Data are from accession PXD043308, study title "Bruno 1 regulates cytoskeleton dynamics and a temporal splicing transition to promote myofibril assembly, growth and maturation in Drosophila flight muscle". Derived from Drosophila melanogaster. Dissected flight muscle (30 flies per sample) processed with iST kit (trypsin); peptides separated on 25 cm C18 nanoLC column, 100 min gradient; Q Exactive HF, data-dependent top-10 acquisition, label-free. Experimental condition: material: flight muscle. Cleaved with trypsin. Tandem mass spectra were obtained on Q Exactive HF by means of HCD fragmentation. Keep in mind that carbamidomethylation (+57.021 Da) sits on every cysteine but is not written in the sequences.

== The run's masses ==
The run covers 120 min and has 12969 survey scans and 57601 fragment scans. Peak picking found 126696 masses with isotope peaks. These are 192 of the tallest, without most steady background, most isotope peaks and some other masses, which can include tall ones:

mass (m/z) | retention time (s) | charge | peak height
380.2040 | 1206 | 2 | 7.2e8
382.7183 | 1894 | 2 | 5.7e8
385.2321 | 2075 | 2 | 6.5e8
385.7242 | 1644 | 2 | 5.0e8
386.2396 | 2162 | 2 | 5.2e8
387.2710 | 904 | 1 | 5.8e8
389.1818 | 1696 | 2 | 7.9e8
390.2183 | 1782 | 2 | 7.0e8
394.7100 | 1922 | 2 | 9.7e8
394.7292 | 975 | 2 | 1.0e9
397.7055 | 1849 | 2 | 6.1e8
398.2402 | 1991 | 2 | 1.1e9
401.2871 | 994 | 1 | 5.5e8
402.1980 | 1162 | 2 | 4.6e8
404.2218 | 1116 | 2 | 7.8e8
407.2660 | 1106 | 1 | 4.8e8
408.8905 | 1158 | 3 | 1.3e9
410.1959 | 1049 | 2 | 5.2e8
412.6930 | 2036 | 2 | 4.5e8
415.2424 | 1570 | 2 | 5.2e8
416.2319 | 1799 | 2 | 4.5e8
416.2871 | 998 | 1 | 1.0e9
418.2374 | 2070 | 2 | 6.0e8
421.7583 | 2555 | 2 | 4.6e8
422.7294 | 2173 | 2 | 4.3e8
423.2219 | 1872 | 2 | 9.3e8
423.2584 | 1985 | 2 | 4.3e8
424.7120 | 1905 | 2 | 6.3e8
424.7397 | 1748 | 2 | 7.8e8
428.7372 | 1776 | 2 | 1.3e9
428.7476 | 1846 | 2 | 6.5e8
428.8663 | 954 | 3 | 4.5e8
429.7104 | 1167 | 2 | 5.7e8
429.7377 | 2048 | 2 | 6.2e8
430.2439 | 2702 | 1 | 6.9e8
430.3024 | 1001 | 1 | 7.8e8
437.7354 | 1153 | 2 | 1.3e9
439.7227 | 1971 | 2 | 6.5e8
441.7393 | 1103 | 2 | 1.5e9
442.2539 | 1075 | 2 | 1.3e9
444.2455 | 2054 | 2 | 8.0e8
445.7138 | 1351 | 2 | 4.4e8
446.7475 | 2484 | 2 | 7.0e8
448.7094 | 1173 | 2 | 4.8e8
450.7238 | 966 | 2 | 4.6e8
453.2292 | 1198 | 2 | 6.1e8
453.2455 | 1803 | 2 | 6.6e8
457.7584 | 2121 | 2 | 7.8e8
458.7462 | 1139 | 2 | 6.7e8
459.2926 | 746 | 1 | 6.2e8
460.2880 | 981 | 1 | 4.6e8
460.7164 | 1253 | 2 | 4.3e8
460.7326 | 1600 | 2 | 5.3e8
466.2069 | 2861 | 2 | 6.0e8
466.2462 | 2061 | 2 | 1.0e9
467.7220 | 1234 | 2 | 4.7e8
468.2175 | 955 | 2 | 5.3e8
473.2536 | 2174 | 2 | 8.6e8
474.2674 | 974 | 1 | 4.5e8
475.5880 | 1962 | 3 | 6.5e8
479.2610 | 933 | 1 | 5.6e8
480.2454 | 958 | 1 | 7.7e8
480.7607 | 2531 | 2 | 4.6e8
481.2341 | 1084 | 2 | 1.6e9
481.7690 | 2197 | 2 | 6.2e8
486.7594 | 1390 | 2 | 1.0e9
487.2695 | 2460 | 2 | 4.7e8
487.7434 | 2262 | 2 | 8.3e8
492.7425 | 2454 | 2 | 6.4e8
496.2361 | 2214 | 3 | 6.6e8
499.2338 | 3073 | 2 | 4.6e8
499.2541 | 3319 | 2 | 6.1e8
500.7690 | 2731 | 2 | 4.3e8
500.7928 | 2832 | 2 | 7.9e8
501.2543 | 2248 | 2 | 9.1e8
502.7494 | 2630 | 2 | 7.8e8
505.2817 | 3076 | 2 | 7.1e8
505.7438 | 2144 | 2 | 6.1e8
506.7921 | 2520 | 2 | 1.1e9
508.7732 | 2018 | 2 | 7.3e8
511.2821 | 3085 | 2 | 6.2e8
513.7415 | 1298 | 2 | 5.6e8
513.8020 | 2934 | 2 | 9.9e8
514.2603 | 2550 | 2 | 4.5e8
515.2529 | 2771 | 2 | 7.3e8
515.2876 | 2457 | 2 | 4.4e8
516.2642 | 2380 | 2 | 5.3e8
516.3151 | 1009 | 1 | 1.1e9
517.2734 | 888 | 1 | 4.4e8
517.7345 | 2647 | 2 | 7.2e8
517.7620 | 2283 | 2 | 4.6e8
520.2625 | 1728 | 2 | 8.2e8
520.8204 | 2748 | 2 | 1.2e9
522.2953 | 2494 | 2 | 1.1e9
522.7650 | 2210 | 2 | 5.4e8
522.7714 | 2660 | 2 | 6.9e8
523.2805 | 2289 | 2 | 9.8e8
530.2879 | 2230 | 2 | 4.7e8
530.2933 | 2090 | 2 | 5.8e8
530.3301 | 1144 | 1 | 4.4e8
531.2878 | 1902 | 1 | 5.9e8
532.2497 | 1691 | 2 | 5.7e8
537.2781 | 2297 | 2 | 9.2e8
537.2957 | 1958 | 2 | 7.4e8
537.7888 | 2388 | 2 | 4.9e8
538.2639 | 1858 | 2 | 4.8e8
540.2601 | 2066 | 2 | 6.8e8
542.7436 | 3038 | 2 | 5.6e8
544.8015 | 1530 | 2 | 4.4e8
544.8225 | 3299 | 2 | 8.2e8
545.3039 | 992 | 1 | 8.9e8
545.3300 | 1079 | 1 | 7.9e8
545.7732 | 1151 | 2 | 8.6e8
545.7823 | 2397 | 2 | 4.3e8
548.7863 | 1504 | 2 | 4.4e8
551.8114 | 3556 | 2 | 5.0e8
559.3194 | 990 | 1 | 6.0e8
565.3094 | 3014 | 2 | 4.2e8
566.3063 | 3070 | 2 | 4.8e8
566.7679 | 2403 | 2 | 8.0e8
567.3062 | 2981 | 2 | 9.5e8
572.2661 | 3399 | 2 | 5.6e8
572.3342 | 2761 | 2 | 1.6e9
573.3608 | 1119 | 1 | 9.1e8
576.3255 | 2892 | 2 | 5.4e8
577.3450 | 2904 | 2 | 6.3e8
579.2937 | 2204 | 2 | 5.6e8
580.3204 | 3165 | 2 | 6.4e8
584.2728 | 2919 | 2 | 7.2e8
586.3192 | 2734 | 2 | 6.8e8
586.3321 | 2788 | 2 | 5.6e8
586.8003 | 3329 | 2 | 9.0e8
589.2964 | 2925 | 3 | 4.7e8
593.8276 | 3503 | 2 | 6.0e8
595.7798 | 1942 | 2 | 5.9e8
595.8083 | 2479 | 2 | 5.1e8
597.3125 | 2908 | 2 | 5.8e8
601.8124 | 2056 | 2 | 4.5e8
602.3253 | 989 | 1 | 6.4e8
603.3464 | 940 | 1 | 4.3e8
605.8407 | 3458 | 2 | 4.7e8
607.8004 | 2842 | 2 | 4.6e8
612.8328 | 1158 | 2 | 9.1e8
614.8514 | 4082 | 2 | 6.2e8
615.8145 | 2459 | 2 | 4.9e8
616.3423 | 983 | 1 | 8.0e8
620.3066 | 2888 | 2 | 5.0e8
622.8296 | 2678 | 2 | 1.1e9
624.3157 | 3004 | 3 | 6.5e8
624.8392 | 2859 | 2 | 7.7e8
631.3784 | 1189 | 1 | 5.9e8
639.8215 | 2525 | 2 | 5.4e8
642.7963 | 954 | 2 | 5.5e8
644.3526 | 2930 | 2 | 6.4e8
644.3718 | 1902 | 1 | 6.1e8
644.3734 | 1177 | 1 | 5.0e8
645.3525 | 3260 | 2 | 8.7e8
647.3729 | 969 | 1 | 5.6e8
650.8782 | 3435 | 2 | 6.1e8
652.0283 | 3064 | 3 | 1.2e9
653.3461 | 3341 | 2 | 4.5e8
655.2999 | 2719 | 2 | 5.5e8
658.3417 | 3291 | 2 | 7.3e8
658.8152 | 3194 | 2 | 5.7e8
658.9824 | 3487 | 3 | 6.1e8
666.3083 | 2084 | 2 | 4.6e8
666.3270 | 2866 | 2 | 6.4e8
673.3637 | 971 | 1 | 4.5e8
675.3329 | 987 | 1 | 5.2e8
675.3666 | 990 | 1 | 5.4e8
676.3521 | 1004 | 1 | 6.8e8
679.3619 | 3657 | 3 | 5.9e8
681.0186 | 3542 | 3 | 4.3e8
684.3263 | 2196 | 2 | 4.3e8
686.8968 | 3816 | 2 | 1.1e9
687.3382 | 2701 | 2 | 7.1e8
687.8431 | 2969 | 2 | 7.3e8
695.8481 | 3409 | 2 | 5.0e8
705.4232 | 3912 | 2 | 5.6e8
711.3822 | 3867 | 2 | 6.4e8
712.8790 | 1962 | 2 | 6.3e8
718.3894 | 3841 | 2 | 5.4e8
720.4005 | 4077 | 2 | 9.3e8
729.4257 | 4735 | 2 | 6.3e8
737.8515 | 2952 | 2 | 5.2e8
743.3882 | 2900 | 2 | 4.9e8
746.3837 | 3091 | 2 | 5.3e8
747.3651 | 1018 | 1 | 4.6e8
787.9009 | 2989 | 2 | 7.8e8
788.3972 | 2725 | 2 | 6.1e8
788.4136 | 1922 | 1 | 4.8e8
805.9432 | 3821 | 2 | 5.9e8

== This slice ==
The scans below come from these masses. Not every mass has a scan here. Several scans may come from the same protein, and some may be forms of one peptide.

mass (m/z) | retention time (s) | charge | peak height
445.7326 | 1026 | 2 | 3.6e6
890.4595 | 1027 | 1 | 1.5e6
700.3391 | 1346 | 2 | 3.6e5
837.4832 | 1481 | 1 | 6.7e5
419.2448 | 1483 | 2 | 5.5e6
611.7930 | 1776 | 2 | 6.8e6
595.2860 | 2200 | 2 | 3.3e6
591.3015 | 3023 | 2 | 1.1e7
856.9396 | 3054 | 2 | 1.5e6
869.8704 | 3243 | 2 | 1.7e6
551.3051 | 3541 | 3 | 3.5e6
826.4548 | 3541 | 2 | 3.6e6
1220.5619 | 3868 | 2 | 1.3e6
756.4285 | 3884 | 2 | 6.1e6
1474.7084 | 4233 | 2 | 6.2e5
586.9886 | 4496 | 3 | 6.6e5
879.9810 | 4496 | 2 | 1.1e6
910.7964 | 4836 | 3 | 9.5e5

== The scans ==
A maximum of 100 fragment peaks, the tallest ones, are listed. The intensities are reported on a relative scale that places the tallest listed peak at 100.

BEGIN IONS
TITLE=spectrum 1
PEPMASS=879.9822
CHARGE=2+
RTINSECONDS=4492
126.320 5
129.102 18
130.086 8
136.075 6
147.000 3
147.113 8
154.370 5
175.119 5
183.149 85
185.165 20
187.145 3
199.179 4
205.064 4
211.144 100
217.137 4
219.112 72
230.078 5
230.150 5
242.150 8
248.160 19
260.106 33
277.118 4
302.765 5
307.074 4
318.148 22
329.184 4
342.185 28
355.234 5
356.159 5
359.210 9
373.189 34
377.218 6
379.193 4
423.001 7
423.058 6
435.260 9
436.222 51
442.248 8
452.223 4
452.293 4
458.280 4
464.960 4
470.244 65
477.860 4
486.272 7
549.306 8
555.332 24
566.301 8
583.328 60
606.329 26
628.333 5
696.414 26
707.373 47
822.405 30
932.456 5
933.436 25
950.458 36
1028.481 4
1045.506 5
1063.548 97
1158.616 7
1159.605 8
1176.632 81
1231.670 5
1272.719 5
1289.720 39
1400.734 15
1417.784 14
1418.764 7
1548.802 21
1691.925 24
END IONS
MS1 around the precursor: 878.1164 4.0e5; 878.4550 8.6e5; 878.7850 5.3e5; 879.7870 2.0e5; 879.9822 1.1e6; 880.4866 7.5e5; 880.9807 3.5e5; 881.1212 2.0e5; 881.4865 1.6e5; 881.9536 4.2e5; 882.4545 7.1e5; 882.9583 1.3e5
Matches:
1. PLMQLIIQDTGIGMTK	99%
Protein: Heat shock protein 75 kDa, mitochondrial (Trap1, A1Z6L9)
Assigned peaks:
  211.14 b2
  1063.55 y10
  183.15 a2
  1176.63 y11
  470.24 b4
  583.33 b5
  436.22 y4
  707.37 y7
  1289.72 y12
  950.46 y9
  373.19 internal LMQ
  260.11 internal MQ
  822.41 y8
  342.19 b3
  606.33 y6
  696.41 b6
  933.44 y9-NH3
  555.33 a5
  1548.80 y14
  248.16 y2
  129.10 y1-H2O
  1400.73 y13-NH3
  1417.78 y13
  147.11 y1
  242.15 internal QL
  442.25 a4
  549.31 y5
  566.30 b5-NH3
  130.09 y1-NH3
  1159.61 y11-NH3
  1158.62 y11-H2O
  486.27 internal LMQL
  932.46 y9-H2O
  230.15 y2-H2O
  355.23 internal QLI
  329.18 internal TGIG

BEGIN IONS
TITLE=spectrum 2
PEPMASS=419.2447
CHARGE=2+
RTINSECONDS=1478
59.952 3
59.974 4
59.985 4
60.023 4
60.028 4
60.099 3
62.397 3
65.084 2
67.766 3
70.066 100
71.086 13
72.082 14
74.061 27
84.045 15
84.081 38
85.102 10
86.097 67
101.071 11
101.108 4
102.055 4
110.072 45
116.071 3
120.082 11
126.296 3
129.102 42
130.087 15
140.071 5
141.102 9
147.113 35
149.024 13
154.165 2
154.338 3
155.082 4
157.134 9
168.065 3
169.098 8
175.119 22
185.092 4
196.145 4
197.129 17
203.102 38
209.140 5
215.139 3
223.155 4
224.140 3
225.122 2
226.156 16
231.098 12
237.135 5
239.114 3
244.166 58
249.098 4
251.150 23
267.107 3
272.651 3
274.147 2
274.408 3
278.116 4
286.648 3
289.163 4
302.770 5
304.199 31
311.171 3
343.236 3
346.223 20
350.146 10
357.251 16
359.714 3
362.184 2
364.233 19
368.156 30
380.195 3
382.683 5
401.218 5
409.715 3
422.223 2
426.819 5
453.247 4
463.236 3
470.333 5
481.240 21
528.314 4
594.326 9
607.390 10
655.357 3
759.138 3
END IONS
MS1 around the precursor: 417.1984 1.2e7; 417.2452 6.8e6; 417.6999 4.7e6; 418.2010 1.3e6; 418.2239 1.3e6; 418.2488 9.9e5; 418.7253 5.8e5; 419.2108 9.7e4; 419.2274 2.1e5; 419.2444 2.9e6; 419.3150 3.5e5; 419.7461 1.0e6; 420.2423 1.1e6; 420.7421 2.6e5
Matches:
1. TEHLLPK	99%
Protein: Heat shock protein 75 kDa, mitochondrial (Trap1, A1Z6L9)
Assigned peaks:
  70.07 immonium P
  86.10 immonium L/I
  244.17 y2
  110.07 immonium H
  129.10 y1-H2O
  203.10 a2
  84.08 immonium K-NH3
  147.11 y1
  304.20 y5 2+
  368.16 b3
  74.06 a1
  251.15 internal HL
  481.24 b4
  364.23 internal HLL
  357.25 y3
  226.16 y2-H2O
  130.09 y1-NH3
  84.05 immonium E-H2O
  231.10 b2
  607.39 y5
  350.15 b3-H2O
  594.33 b5
  470.33 y4
  223.16 internal HL-CO
  453.25 a4
  102.06 immonium E
  101.11 immonium K
  249.10 internal EH-H2O
  359.71 y6-H2O 2+
  267.11 internal EH
  380.20 internal EHL
  239.11 internal EH-CO
  362.18 internal EHL-H2O

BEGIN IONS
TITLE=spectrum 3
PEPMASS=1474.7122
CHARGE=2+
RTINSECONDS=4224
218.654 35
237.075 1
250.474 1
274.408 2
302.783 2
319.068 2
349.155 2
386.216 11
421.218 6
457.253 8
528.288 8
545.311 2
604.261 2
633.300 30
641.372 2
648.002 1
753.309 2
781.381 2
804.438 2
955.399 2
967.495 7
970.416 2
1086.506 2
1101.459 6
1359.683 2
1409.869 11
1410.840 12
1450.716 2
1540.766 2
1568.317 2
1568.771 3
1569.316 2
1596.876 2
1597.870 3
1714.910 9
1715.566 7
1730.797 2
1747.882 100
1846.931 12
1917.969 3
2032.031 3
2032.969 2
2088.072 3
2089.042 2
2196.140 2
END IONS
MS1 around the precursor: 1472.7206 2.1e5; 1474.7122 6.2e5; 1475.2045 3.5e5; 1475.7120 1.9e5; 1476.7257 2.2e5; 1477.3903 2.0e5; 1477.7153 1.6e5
Matches:
1. MSLEEYYNAVPAEQQNIYYLAAPNR via the M+1 peak	99%
Protein: Heat shock protein 75 kDa, mitochondrial (Trap1, A1Z6L9)
Assigned peaks:
  1747.88 y15
  1846.93 y16
  386.22 y3
  457.25 y4
  528.29 y5
  967.50 y8
  1101.46 b9
  2032.03 y18
  1917.97 y17
  1450.72 y12
  781.38 y13-H2O 2+
  804.44 y7
  753.31 b6
  641.37 y6

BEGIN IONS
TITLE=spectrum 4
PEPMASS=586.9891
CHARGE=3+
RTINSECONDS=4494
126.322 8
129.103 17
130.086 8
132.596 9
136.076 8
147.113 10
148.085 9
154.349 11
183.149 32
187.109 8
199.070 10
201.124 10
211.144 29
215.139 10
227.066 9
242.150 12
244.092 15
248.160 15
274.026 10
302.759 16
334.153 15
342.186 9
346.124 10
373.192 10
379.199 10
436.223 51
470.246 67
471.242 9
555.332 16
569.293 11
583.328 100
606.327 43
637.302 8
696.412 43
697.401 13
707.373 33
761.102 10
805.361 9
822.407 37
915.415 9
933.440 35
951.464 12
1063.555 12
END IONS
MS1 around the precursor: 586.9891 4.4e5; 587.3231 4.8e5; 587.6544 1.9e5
The same neutral mass as scan 1, in a different charge state and at about the same time. The peaks in common include scan 1's b6, y1, y2, y4, y6, y7, y8 and y10.
Matches:
1. PLMQLIIQDTGIGMTK	99%
Protein: Heat shock protein 75 kDa, mitochondrial (Trap1, A1Z6L9)
Assigned peaks:
  583.33 b5
  470.25 b4
  436.22 y4
  606.33 y6
  696.41 b6
  822.41 y8
  933.44 y9-NH3
  707.37 y7
  183.15 a2
  211.14 b2
  129.10 y1-H2O
  555.33 a5
  244.09 internal QD
  248.16 y2
  1063.56 y10
  242.15 internal QL
  147.11 y1
  379.20 y3
  373.19 internal LMQ
  342.19 b3
  130.09 y1-NH3

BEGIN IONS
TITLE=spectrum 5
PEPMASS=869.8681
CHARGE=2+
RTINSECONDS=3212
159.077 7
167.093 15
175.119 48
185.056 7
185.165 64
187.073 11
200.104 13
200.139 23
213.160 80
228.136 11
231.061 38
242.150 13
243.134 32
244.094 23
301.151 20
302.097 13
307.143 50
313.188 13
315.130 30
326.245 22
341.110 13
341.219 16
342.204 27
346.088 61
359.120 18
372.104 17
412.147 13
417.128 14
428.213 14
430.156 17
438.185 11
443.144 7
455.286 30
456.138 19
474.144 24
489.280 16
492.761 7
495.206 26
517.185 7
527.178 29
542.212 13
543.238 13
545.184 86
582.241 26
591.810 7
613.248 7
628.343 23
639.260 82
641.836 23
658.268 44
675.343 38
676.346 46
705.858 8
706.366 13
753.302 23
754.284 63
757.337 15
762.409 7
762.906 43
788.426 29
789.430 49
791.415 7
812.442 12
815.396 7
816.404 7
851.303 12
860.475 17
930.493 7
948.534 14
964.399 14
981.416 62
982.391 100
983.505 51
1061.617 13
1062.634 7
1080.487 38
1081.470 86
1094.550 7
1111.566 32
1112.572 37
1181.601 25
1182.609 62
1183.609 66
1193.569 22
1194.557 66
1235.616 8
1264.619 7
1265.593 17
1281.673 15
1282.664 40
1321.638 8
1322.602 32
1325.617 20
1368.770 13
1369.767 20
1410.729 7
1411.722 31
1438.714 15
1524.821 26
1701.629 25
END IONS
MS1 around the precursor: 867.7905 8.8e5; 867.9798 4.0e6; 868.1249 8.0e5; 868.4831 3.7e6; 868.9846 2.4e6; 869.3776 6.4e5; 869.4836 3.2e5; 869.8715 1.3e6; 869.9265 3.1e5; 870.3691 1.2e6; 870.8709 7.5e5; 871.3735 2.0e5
Matches: no peptide assigned

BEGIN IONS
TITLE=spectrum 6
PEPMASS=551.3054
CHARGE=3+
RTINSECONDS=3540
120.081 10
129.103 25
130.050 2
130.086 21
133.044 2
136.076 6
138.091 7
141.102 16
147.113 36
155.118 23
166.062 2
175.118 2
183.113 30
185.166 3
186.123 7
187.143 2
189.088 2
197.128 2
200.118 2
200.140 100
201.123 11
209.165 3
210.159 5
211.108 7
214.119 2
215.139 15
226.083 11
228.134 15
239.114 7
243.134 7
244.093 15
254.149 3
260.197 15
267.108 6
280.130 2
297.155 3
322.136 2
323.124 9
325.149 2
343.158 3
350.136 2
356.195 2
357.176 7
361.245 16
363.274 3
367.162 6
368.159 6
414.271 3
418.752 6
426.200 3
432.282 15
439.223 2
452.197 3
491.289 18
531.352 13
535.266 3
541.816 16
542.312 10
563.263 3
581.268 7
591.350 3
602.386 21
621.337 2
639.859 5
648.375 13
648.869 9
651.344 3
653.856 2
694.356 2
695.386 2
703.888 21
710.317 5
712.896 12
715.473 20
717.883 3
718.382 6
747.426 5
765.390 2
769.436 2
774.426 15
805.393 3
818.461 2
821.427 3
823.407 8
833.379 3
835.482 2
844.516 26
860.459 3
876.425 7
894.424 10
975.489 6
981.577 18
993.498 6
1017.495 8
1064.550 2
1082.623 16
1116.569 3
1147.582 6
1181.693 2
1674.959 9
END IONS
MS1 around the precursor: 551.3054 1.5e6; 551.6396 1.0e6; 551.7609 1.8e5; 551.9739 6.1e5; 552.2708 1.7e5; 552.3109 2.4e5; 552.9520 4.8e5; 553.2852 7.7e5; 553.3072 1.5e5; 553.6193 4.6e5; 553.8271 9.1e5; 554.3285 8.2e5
Matches:
1. NLENVTHELAVATLK	99%
Protein: Disks large 1 tumor suppressor protein (dlg1, P31007)
Assigned peaks:
  200.14 a2
  147.11 y1
  183.11 internal VT-H2O
  844.52 y8
  129.10 y1-H2O
  602.39 y6
  130.09 y1-NH3
  703.89 y13-H2O 2+
  715.47 y7
  491.29 y9 2+
  981.58 y9
  361.25 y3
  1082.62 y10
  541.82 y10 2+
  260.20 y2
  432.28 y4
  228.13 b2
  244.09 internal EN
  215.14 internal TL
  648.38 y12 2+
  531.35 y5
  712.90 y13 2+
  226.08 internal EN-H2O
  201.12 internal VT
  239.11 internal TH
  186.12 internal NV-CO
  243.13 internal LE
  211.11 b2-NH3
  357.18 b3
  267.11 internal HE
  368.16 internal THE
  639.86 y12-NH3 2+
  591.35 y11 2+
  414.27 y4-H2O
  214.12 internal NV
  187.14 internal TL-CO
  1181.69 y11
  197.13 internal TL-H2O
  769.44 y14 2+

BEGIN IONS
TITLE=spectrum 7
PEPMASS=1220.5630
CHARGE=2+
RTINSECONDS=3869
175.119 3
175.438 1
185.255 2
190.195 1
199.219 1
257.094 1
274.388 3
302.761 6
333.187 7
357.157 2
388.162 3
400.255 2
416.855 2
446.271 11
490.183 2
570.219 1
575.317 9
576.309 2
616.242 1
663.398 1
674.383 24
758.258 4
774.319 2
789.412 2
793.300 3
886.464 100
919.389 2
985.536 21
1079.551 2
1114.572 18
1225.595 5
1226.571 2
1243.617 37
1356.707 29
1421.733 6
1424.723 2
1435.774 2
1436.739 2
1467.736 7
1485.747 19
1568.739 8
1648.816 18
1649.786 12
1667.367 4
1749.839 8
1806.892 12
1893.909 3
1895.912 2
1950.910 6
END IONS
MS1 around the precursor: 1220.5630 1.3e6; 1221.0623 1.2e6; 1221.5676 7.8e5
Matches:
1. WSTDGSGTYEIEEVPDVELGTR	99%
Protein: Heat shock protein 75 kDa, mitochondrial (Trap1, A1Z6L9)
Assigned peaks:
  886.46 y8
  1243.62 y11
  1356.71 y12
  674.38 y6
  985.54 y9
  1485.75 y13
  1114.57 y10
  1648.82 y14
  1806.89 y16
  446.27 y4
  575.32 y5
  1749.84 y15
  333.19 y3
  1467.74 y13-H2O
  1950.91 y18
  1225.60 y11-H2O
  175.12 y1
  1893.91 y17
  789.41 y7
  774.32 b8-H2O
  357.16 b3-H2O
  616.24 b6-H2O

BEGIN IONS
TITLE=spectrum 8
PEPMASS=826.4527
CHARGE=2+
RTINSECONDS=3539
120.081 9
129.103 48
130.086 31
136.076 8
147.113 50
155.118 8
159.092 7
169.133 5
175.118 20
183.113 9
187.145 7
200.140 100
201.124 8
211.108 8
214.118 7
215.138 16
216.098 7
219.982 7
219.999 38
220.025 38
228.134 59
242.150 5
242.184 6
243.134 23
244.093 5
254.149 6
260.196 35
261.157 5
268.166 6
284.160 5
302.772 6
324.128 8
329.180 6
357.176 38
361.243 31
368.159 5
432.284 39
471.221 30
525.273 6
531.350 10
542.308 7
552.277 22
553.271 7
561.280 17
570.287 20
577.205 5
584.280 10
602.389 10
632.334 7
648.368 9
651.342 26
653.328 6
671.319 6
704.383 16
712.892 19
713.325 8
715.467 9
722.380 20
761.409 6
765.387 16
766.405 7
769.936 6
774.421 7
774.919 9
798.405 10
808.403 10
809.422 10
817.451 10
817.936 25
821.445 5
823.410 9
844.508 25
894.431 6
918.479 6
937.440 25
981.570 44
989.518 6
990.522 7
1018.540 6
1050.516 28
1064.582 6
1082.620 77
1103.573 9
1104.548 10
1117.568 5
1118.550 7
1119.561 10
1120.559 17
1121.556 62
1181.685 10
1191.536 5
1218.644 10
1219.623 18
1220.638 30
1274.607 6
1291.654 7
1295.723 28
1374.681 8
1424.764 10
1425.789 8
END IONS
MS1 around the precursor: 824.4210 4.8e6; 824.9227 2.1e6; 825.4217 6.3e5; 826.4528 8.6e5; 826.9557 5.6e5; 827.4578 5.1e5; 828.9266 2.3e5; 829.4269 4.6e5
Same neutral mass as scan 6, in a different charge state and at about the same time. The peaks in common include that scan's y6, y7, y8, y9, y10, y11, y12 2+ and y13 2+.
Matches:
1. NLENVTHELAVATLK	99%
Protein: Disks large 1 tumor suppressor protein (dlg1, P31007)
Assigned peaks:
  200.14 a2
  1082.62 y10
  1121.56 b10
  228.13 b2
  147.11 y1
  129.10 y1-H2O
  981.57 y9
  432.28 y4
  357.18 b3
  260.20 y2
  130.09 y1-NH3
  361.24 y3
  471.22 b4
  1220.64 b11
  1050.52 b9
  1295.72 y12
  937.44 b8
  817.94 precursor-NH3 2+
  844.51 y8
  243.13 internal LE
  552.28 b5-H2O
  570.29 b5
  712.89 y13 2+
  561.28 b10 2+
  215.14 internal TL
  704.38 y13-NH3 2+
  808.40 b7
  1424.76 y13
  1104.55 b10-NH3
  602.39 y6
  1181.69 y11
  817.45 precursor-H2O 2+
  531.35 y5
  715.47 y7
  648.37 y12 2+
  183.11 internal VT-H2O
  211.11 b2-NH3
  1374.68 b13-H2O
  201.12 internal VT
  1291.65 b12
  214.12 internal NV
  553.27 b5-NH3
  216.10 internal EN-CO
  187.15 internal TL-CO
  329.18 a3
  242.18 y2-H2O
  653.33 b6-H2O
  244.09 internal EN
  368.16 internal THE
  242.15 internal AVA

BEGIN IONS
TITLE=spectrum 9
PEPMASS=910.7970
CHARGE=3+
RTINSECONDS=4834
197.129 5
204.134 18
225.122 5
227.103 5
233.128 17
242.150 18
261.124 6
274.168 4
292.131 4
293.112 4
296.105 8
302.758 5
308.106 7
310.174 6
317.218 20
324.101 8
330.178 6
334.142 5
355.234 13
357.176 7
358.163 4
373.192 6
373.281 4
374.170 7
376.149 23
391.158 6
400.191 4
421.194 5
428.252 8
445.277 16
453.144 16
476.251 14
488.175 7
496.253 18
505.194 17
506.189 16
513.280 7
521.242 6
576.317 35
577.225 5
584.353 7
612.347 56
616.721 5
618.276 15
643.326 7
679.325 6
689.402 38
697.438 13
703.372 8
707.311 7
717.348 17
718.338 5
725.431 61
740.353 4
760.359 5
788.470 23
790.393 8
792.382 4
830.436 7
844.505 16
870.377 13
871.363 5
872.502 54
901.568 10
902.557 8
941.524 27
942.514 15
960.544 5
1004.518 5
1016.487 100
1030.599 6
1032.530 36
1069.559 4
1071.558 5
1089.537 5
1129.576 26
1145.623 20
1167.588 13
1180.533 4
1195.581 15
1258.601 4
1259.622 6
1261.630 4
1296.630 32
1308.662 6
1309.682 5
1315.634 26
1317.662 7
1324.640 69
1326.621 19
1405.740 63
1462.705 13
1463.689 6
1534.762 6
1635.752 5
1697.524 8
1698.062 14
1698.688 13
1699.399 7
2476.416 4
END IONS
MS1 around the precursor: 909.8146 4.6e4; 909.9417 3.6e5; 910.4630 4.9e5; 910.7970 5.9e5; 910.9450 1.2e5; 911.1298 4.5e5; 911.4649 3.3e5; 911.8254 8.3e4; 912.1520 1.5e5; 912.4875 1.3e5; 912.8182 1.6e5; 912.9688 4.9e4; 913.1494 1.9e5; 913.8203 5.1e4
Matches:
1. RNELVLFCYEPYDELVLMQLGK via the M+1 peak	99%
Protein: Heat shock protein 75 kDa, mitochondrial (Trap1, A1Z6L9)
Assigned peaks:
  1324.64 b10
  1405.74 y12
  725.43 b6
  612.35 b5
  872.50 b7
  689.40 y6
  1032.53 b8
  576.32 y5
  788.47 y7
  376.15 internal PYD
  1145.62 y10
  317.22 y3
  204.13 y2
  496.25 b4-NH3
  242.15 internal QL
  717.35 internal PYDELV
  233.13 internal PY-CO
  505.19 internal EPYD
  445.28 y4
  453.14 internal CYE
  844.51 a7
  618.28 internal PYDEL
  1195.58 b9
  697.44 a6
  703.37 y12 2+
  428.25 y4-NH3
  324.10 internal CY
  296.11 internal CY-CO
  513.28 b4
  584.35 a5
  357.18 internal NEL
  308.11 internal FC
  373.19 internal LMQ
  1030.60 y9
  261.12 internal PY
  227.10 internal EP
  358.16 internal DEL
  400.19 b3
  293.11 internal YE

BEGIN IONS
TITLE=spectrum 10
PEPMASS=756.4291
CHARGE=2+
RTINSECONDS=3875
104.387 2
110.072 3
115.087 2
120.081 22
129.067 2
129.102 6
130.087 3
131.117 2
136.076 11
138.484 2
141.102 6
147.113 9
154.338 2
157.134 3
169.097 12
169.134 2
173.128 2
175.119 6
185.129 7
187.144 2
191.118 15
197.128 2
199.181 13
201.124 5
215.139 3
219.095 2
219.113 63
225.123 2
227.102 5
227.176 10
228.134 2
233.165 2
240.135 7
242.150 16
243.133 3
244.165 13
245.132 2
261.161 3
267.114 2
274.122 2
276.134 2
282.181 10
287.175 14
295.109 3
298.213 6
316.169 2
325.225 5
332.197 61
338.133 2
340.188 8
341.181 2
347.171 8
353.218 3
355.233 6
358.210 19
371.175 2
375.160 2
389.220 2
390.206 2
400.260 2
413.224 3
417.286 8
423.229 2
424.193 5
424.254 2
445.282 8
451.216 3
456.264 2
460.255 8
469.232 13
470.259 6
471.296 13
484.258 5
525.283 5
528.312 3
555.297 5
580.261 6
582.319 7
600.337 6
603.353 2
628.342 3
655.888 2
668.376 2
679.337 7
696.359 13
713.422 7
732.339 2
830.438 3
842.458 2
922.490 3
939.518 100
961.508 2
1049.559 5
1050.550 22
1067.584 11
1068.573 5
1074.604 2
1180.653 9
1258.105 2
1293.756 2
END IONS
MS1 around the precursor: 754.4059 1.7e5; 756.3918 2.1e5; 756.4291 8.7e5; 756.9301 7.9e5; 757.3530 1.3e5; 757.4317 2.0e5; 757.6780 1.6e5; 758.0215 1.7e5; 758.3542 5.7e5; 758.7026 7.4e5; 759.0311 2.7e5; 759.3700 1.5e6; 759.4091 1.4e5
Matches:
1. FALLQPELEINPK	99%
Protein: Heat shock protein 75 kDa, mitochondrial (Trap1, A1Z6L9)
Assigned peaks:
  939.52 y8
  219.11 b2
  332.20 b3
  1050.55 y9-NH3
  120.08 immonium F
  358.21 y3
  242.15 internal LQ
  191.12 a2
  199.18 internal LL-CO
  696.36 internal PELEIN
  244.17 y2
  471.30 y4
  469.23 internal PELE
  1067.58 y9
  227.18 internal LL
  1180.65 y10
  147.11 y1
  417.29 a4
  340.19 internal PEL
  445.28 b4
  185.13 internal AL
  713.42 y6
  582.32 y5-H2O
  355.23 internal LLQ
  470.26 y8 2+
  600.34 y5
  129.10 y1-H2O
  298.21 internal ALL
  227.10 internal PE
  1049.56 y9-H2O
  525.28 y9-H2O 2+
  922.49 y8-NH3
  413.22 y7-NH3 2+
  157.13 internal AL-CO
  215.14 internal EL-CO
  130.09 y1-NH3
  243.13 internal EL
  842.46 y7
  225.12 internal EL-H2O
  341.18 y3-NH3
  1293.76 y11
  228.13 internal IN

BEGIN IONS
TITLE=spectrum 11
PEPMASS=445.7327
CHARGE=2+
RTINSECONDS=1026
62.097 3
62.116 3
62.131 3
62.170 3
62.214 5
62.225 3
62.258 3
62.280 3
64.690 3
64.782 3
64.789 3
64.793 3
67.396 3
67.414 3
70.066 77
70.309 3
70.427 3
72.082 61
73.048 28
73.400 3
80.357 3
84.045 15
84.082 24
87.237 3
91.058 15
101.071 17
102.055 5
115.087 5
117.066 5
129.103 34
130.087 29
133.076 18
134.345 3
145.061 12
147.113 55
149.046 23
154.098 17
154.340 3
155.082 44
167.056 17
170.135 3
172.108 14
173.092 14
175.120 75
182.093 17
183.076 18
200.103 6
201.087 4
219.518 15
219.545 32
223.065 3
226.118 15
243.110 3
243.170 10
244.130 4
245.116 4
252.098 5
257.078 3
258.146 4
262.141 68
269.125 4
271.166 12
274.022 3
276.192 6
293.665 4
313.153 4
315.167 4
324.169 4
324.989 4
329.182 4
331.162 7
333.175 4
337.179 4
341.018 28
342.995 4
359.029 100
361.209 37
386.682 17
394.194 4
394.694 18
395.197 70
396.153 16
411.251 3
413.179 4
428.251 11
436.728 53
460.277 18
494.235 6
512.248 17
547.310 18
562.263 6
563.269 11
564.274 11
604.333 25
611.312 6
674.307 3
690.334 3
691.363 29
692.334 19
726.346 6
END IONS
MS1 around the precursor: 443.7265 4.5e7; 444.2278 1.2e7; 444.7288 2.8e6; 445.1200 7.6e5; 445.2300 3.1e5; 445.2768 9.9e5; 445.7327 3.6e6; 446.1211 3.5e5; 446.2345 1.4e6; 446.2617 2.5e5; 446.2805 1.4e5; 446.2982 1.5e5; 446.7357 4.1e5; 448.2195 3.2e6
Matches:
1. QASGSVVDK	99%
Protein: Heat shock protein 75 kDa, mitochondrial (Trap1, A1Z6L9)
Assigned peaks:
  262.14 y2
  72.08 immonium V
  147.11 y1
  436.73 precursor-H2O 2+
  361.21 y3
  129.10 y1-H2O
  691.36 y7
  130.09 y1-NH3
  604.33 y6
  84.08 immonium K-NH3
  460.28 y4
  183.08 b2-NH3
  547.31 y5
  182.09 b2-H2O
  512.25 b6-H2O
  101.07 a1
  84.05 immonium Q-NH3
  172.11 a2
  331.16 internal SGSV
  726.35 b8-H2O
  611.31 b7-H2O
  200.10 b2
  337.18 y7-H2O 2+
  244.13 y2-H2O
  245.12 y2-NH3
  413.18 b5-H2O
  293.67 y6-H2O 2+
  269.13 b3-H2O

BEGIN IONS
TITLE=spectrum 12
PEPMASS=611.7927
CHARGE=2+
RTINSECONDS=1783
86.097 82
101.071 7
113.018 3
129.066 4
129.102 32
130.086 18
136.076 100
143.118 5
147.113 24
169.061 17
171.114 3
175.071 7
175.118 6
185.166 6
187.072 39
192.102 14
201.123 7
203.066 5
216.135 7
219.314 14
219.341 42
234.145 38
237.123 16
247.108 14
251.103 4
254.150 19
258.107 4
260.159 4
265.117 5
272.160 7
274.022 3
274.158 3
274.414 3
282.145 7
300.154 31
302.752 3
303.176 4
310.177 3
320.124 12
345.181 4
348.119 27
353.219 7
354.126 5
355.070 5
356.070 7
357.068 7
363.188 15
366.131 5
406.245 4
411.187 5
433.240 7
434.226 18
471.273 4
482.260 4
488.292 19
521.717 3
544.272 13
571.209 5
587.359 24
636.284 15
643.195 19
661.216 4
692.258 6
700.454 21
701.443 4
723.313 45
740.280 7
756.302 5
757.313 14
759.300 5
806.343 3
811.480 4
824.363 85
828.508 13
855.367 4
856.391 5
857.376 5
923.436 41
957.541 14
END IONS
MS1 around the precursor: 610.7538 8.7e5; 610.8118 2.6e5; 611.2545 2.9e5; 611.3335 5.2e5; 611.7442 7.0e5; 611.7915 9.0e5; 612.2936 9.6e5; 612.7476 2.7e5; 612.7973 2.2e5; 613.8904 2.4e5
Matches:
1. EGIVTSSDASEK	90%
2. EGIVTSSDAESK	10%
Protein: Heat shock protein 75 kDa, mitochondrial (Trap1, A1Z6L9)
Assigned peaks (best match):
  824.36 y8
  86.10 immonium L/I
  723.31 y7
  923.44 y9
  187.07 b2
  129.10 y1-H2O
  300.15 b3
  147.11 y1
  130.09 y1-NH3
  434.23 y4
  169.06 b2-H2O
  636.28 y6
  363.19 y3
  201.12 internal VT
  272.16 a3
  175.07 internal SS
  282.15 b3-H2O
  203.07 internal SD
  143.12 internal GI-CO
  345.18 y3-H2O
  482.26 b5-H2O
  171.11 internal GI

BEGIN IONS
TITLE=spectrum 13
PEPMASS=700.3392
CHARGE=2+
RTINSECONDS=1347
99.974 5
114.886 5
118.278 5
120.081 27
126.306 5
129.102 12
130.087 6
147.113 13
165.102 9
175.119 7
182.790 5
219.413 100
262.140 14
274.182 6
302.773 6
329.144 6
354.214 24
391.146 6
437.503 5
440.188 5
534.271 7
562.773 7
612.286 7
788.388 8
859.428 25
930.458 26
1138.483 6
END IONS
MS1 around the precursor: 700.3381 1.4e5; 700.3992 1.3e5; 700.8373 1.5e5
Matches:
1. FQGHAAANNNLDK	99%
Protein: Disks large 1 tumor suppressor protein (dlg1, P31007)
Assigned peaks:
  120.08 immonium F
  930.46 y9
  859.43 y8
  262.14 y2
  147.11 y1
  129.10 y1-H2O
  788.39 y7
  612.29 b6
  562.77 y11 2+
  534.27 y10 2+
  130.09 y1-NH3

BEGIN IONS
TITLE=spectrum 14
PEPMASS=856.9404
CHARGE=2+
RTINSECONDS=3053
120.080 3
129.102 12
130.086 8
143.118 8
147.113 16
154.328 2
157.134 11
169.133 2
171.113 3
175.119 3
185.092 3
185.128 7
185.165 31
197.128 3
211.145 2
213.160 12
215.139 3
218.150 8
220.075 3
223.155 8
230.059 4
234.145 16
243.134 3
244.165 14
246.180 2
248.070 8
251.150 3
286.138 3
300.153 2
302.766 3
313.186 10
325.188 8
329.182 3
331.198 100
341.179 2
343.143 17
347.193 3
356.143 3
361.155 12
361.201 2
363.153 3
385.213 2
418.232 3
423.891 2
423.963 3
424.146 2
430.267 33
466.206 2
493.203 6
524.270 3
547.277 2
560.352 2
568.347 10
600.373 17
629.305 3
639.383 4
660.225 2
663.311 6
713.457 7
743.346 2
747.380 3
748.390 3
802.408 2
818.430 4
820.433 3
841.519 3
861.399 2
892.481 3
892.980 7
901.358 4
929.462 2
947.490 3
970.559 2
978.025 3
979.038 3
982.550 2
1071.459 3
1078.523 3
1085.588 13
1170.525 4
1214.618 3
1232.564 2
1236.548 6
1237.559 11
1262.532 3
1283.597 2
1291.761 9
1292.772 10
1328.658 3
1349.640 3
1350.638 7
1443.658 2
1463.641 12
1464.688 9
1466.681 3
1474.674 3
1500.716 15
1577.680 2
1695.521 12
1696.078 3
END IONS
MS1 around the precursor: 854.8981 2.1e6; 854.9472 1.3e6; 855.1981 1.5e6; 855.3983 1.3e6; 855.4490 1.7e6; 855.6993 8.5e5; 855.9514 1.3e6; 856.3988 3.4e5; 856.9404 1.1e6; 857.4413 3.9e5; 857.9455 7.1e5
Matches:
1. VLGDNEDEQIGIVPSK	99%
Protein: Disks large 1 tumor suppressor protein (dlg1, P31007)
Assigned peaks:
  331.20 y3
  430.27 y4
  185.17 a2
  600.37 y6
  234.15 y2
  147.11 y1
  1500.72 y14
  1085.59 y10
  129.10 y1-H2O
  213.16 b2
  313.19 y3-H2O
  130.09 y1-NH3
  143.12 internal LG-CO
  713.46 y7
  1170.53 b11
  841.52 y8
  1328.66 y12
  286.14 internal LGD
  1214.62 y11
  185.09 internal PS
  171.11 internal LG
  197.13 internal VP
  385.21 b4
  970.56 y9
  169.13 internal VP-CO
  1283.60 b12

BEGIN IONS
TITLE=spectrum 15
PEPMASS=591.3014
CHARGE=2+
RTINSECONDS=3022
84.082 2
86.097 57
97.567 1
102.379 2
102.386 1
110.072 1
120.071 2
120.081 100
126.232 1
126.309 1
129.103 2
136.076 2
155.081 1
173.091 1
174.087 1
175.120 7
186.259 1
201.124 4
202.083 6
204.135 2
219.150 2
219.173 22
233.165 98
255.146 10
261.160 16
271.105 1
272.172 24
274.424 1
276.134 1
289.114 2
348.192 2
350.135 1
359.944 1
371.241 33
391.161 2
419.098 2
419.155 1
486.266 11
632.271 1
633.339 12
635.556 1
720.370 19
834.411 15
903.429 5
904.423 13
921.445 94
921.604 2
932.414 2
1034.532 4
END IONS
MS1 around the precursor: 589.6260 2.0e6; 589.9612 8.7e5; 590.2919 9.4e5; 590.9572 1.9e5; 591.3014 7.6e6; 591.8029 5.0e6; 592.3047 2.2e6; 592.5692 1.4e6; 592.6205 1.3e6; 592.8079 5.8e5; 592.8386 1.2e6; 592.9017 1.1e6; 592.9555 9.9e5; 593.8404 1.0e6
Matches:
1. FISNSFDVPR	99%
Protein: Heat shock protein 75 kDa, mitochondrial (Trap1, A1Z6L9)
Assigned peaks:
  120.08 immonium F
  233.17 a2
  921.45 y8
  86.10 immonium L/I
  371.24 y3
  272.17 y2
  720.37 y6
  261.16 b2
  834.41 y7
  904.42 y8-NH3
  633.34 y5
  486.27 y4
  255.15 y2-NH3
  175.12 y1
  202.08 internal SN
  903.43 y8-H2O
  201.12 internal IS
  1034.53 y9
  289.11 internal SNS
  348.19 b3
  271.11 internal SNS-H2O
  174.09 internal SN-CO
  350.14 internal SFD

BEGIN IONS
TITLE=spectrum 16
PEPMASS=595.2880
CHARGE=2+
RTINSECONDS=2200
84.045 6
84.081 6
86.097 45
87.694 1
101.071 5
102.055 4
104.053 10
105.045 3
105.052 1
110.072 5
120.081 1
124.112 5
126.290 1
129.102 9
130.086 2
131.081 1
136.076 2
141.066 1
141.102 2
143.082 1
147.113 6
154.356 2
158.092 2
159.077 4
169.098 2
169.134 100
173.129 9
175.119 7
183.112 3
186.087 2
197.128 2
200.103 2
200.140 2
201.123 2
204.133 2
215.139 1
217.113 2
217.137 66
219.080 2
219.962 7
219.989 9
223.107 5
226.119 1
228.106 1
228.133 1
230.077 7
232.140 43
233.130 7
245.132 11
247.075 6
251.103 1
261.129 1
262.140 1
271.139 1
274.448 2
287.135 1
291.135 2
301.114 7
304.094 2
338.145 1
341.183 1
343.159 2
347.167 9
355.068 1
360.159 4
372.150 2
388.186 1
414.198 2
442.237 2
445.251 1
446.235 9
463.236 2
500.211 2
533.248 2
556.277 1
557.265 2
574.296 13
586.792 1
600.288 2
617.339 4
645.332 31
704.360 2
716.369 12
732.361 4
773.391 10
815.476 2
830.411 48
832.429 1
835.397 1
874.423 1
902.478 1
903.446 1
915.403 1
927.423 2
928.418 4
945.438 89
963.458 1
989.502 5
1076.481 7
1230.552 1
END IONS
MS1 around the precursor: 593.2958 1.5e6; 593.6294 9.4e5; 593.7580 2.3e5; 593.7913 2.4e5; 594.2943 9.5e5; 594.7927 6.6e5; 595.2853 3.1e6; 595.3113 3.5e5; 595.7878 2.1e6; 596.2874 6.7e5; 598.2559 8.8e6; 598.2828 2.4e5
Matches:
1. LMDGGAAQVDGR	99%
Protein: Disks large 1 tumor suppressor protein (dlg1, P31007)
Assigned peaks:
  945.44 y10
  217.14 a2
  830.41 y9
  86.10 immonium L/I
  232.14 y2
  645.33 y6
  574.30 y5
  716.37 y7
  245.13 b2
  773.39 y8
  104.05 immonium M
  446.24 y4
  347.17 y3
  1076.48 y11
  175.12 y1
  230.08 internal DGG
  301.11 internal DGGA
  247.08 internal MD
  84.05 immonium Q-NH3
  101.07 immonium Q
  928.42 y10-NH3
  360.16 b3
  304.09 internal MDG
  927.42 y10-H2O
  186.09 internal GGA
  158.09 y1-NH3
  557.27 y5-NH3
  219.08 internal MD-CO
  200.10 internal AQ
  200.14 internal QV-CO
  343.16 internal QVD
  414.20 internal AQVD
  228.13 internal QV
  143.08 internal AA
  271.14 internal AAQ

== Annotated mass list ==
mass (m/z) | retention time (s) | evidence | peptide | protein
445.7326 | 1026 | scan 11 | QASGSVVDK | Trap1
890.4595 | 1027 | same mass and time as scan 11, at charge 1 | QASGSVVDK | Trap1
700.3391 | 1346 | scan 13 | FQGHAAANNNLDK | dlg1
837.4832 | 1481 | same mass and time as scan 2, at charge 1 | TEHLLPK | Trap1
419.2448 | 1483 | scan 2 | TEHLLPK | Trap1
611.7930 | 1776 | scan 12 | EGIVTSSDASEK | Trap1
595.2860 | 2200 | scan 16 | LMDGGAAQVDGR | dlg1
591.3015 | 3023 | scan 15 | FISNSFDVPR | Trap1
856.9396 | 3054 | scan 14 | VLGDNEDEQIGIVPSK | dlg1
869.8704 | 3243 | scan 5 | unknown | -
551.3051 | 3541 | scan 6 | NLENVTHELAVATLK | dlg1
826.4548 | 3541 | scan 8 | NLENVTHELAVATLK | dlg1
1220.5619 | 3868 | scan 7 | WSTDGSGTYEIEEVPDVELGTR | Trap1
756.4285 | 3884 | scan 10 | FALLQPELEINPK | Trap1
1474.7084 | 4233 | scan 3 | MSLEEYYNAVPAEQQNIYYLAAPNR via the M+1 peak | Trap1
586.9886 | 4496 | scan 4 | PLMQLIIQDTGIGMTK | Trap1
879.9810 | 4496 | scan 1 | PLMQLIIQDTGIGMTK | Trap1
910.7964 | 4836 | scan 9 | RNELVLFCYEPYDELVLMQLGK via the M+1 peak | Trap1

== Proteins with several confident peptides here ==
- Scans 1, 2, 3, 4, 7, 9, 10, 11, 12 and 15: 9 peptides of Heat shock protein 75 kDa, mitochondrial (Trap1, A1Z6L9). These scans cover residues 57-65, 133-148, 219-240, 305-314, 364-370, 438-449, 470-494, 509-530 and 622-634 of its 691 residues.
- Scans 6, 8, 13, 14 and 16: 4 peptides of Disks large 1 tumor suppressor protein (dlg1, P31007). These scans cover residues 364-375, 393-407, 668-683 and 699-711 of its 970 residues.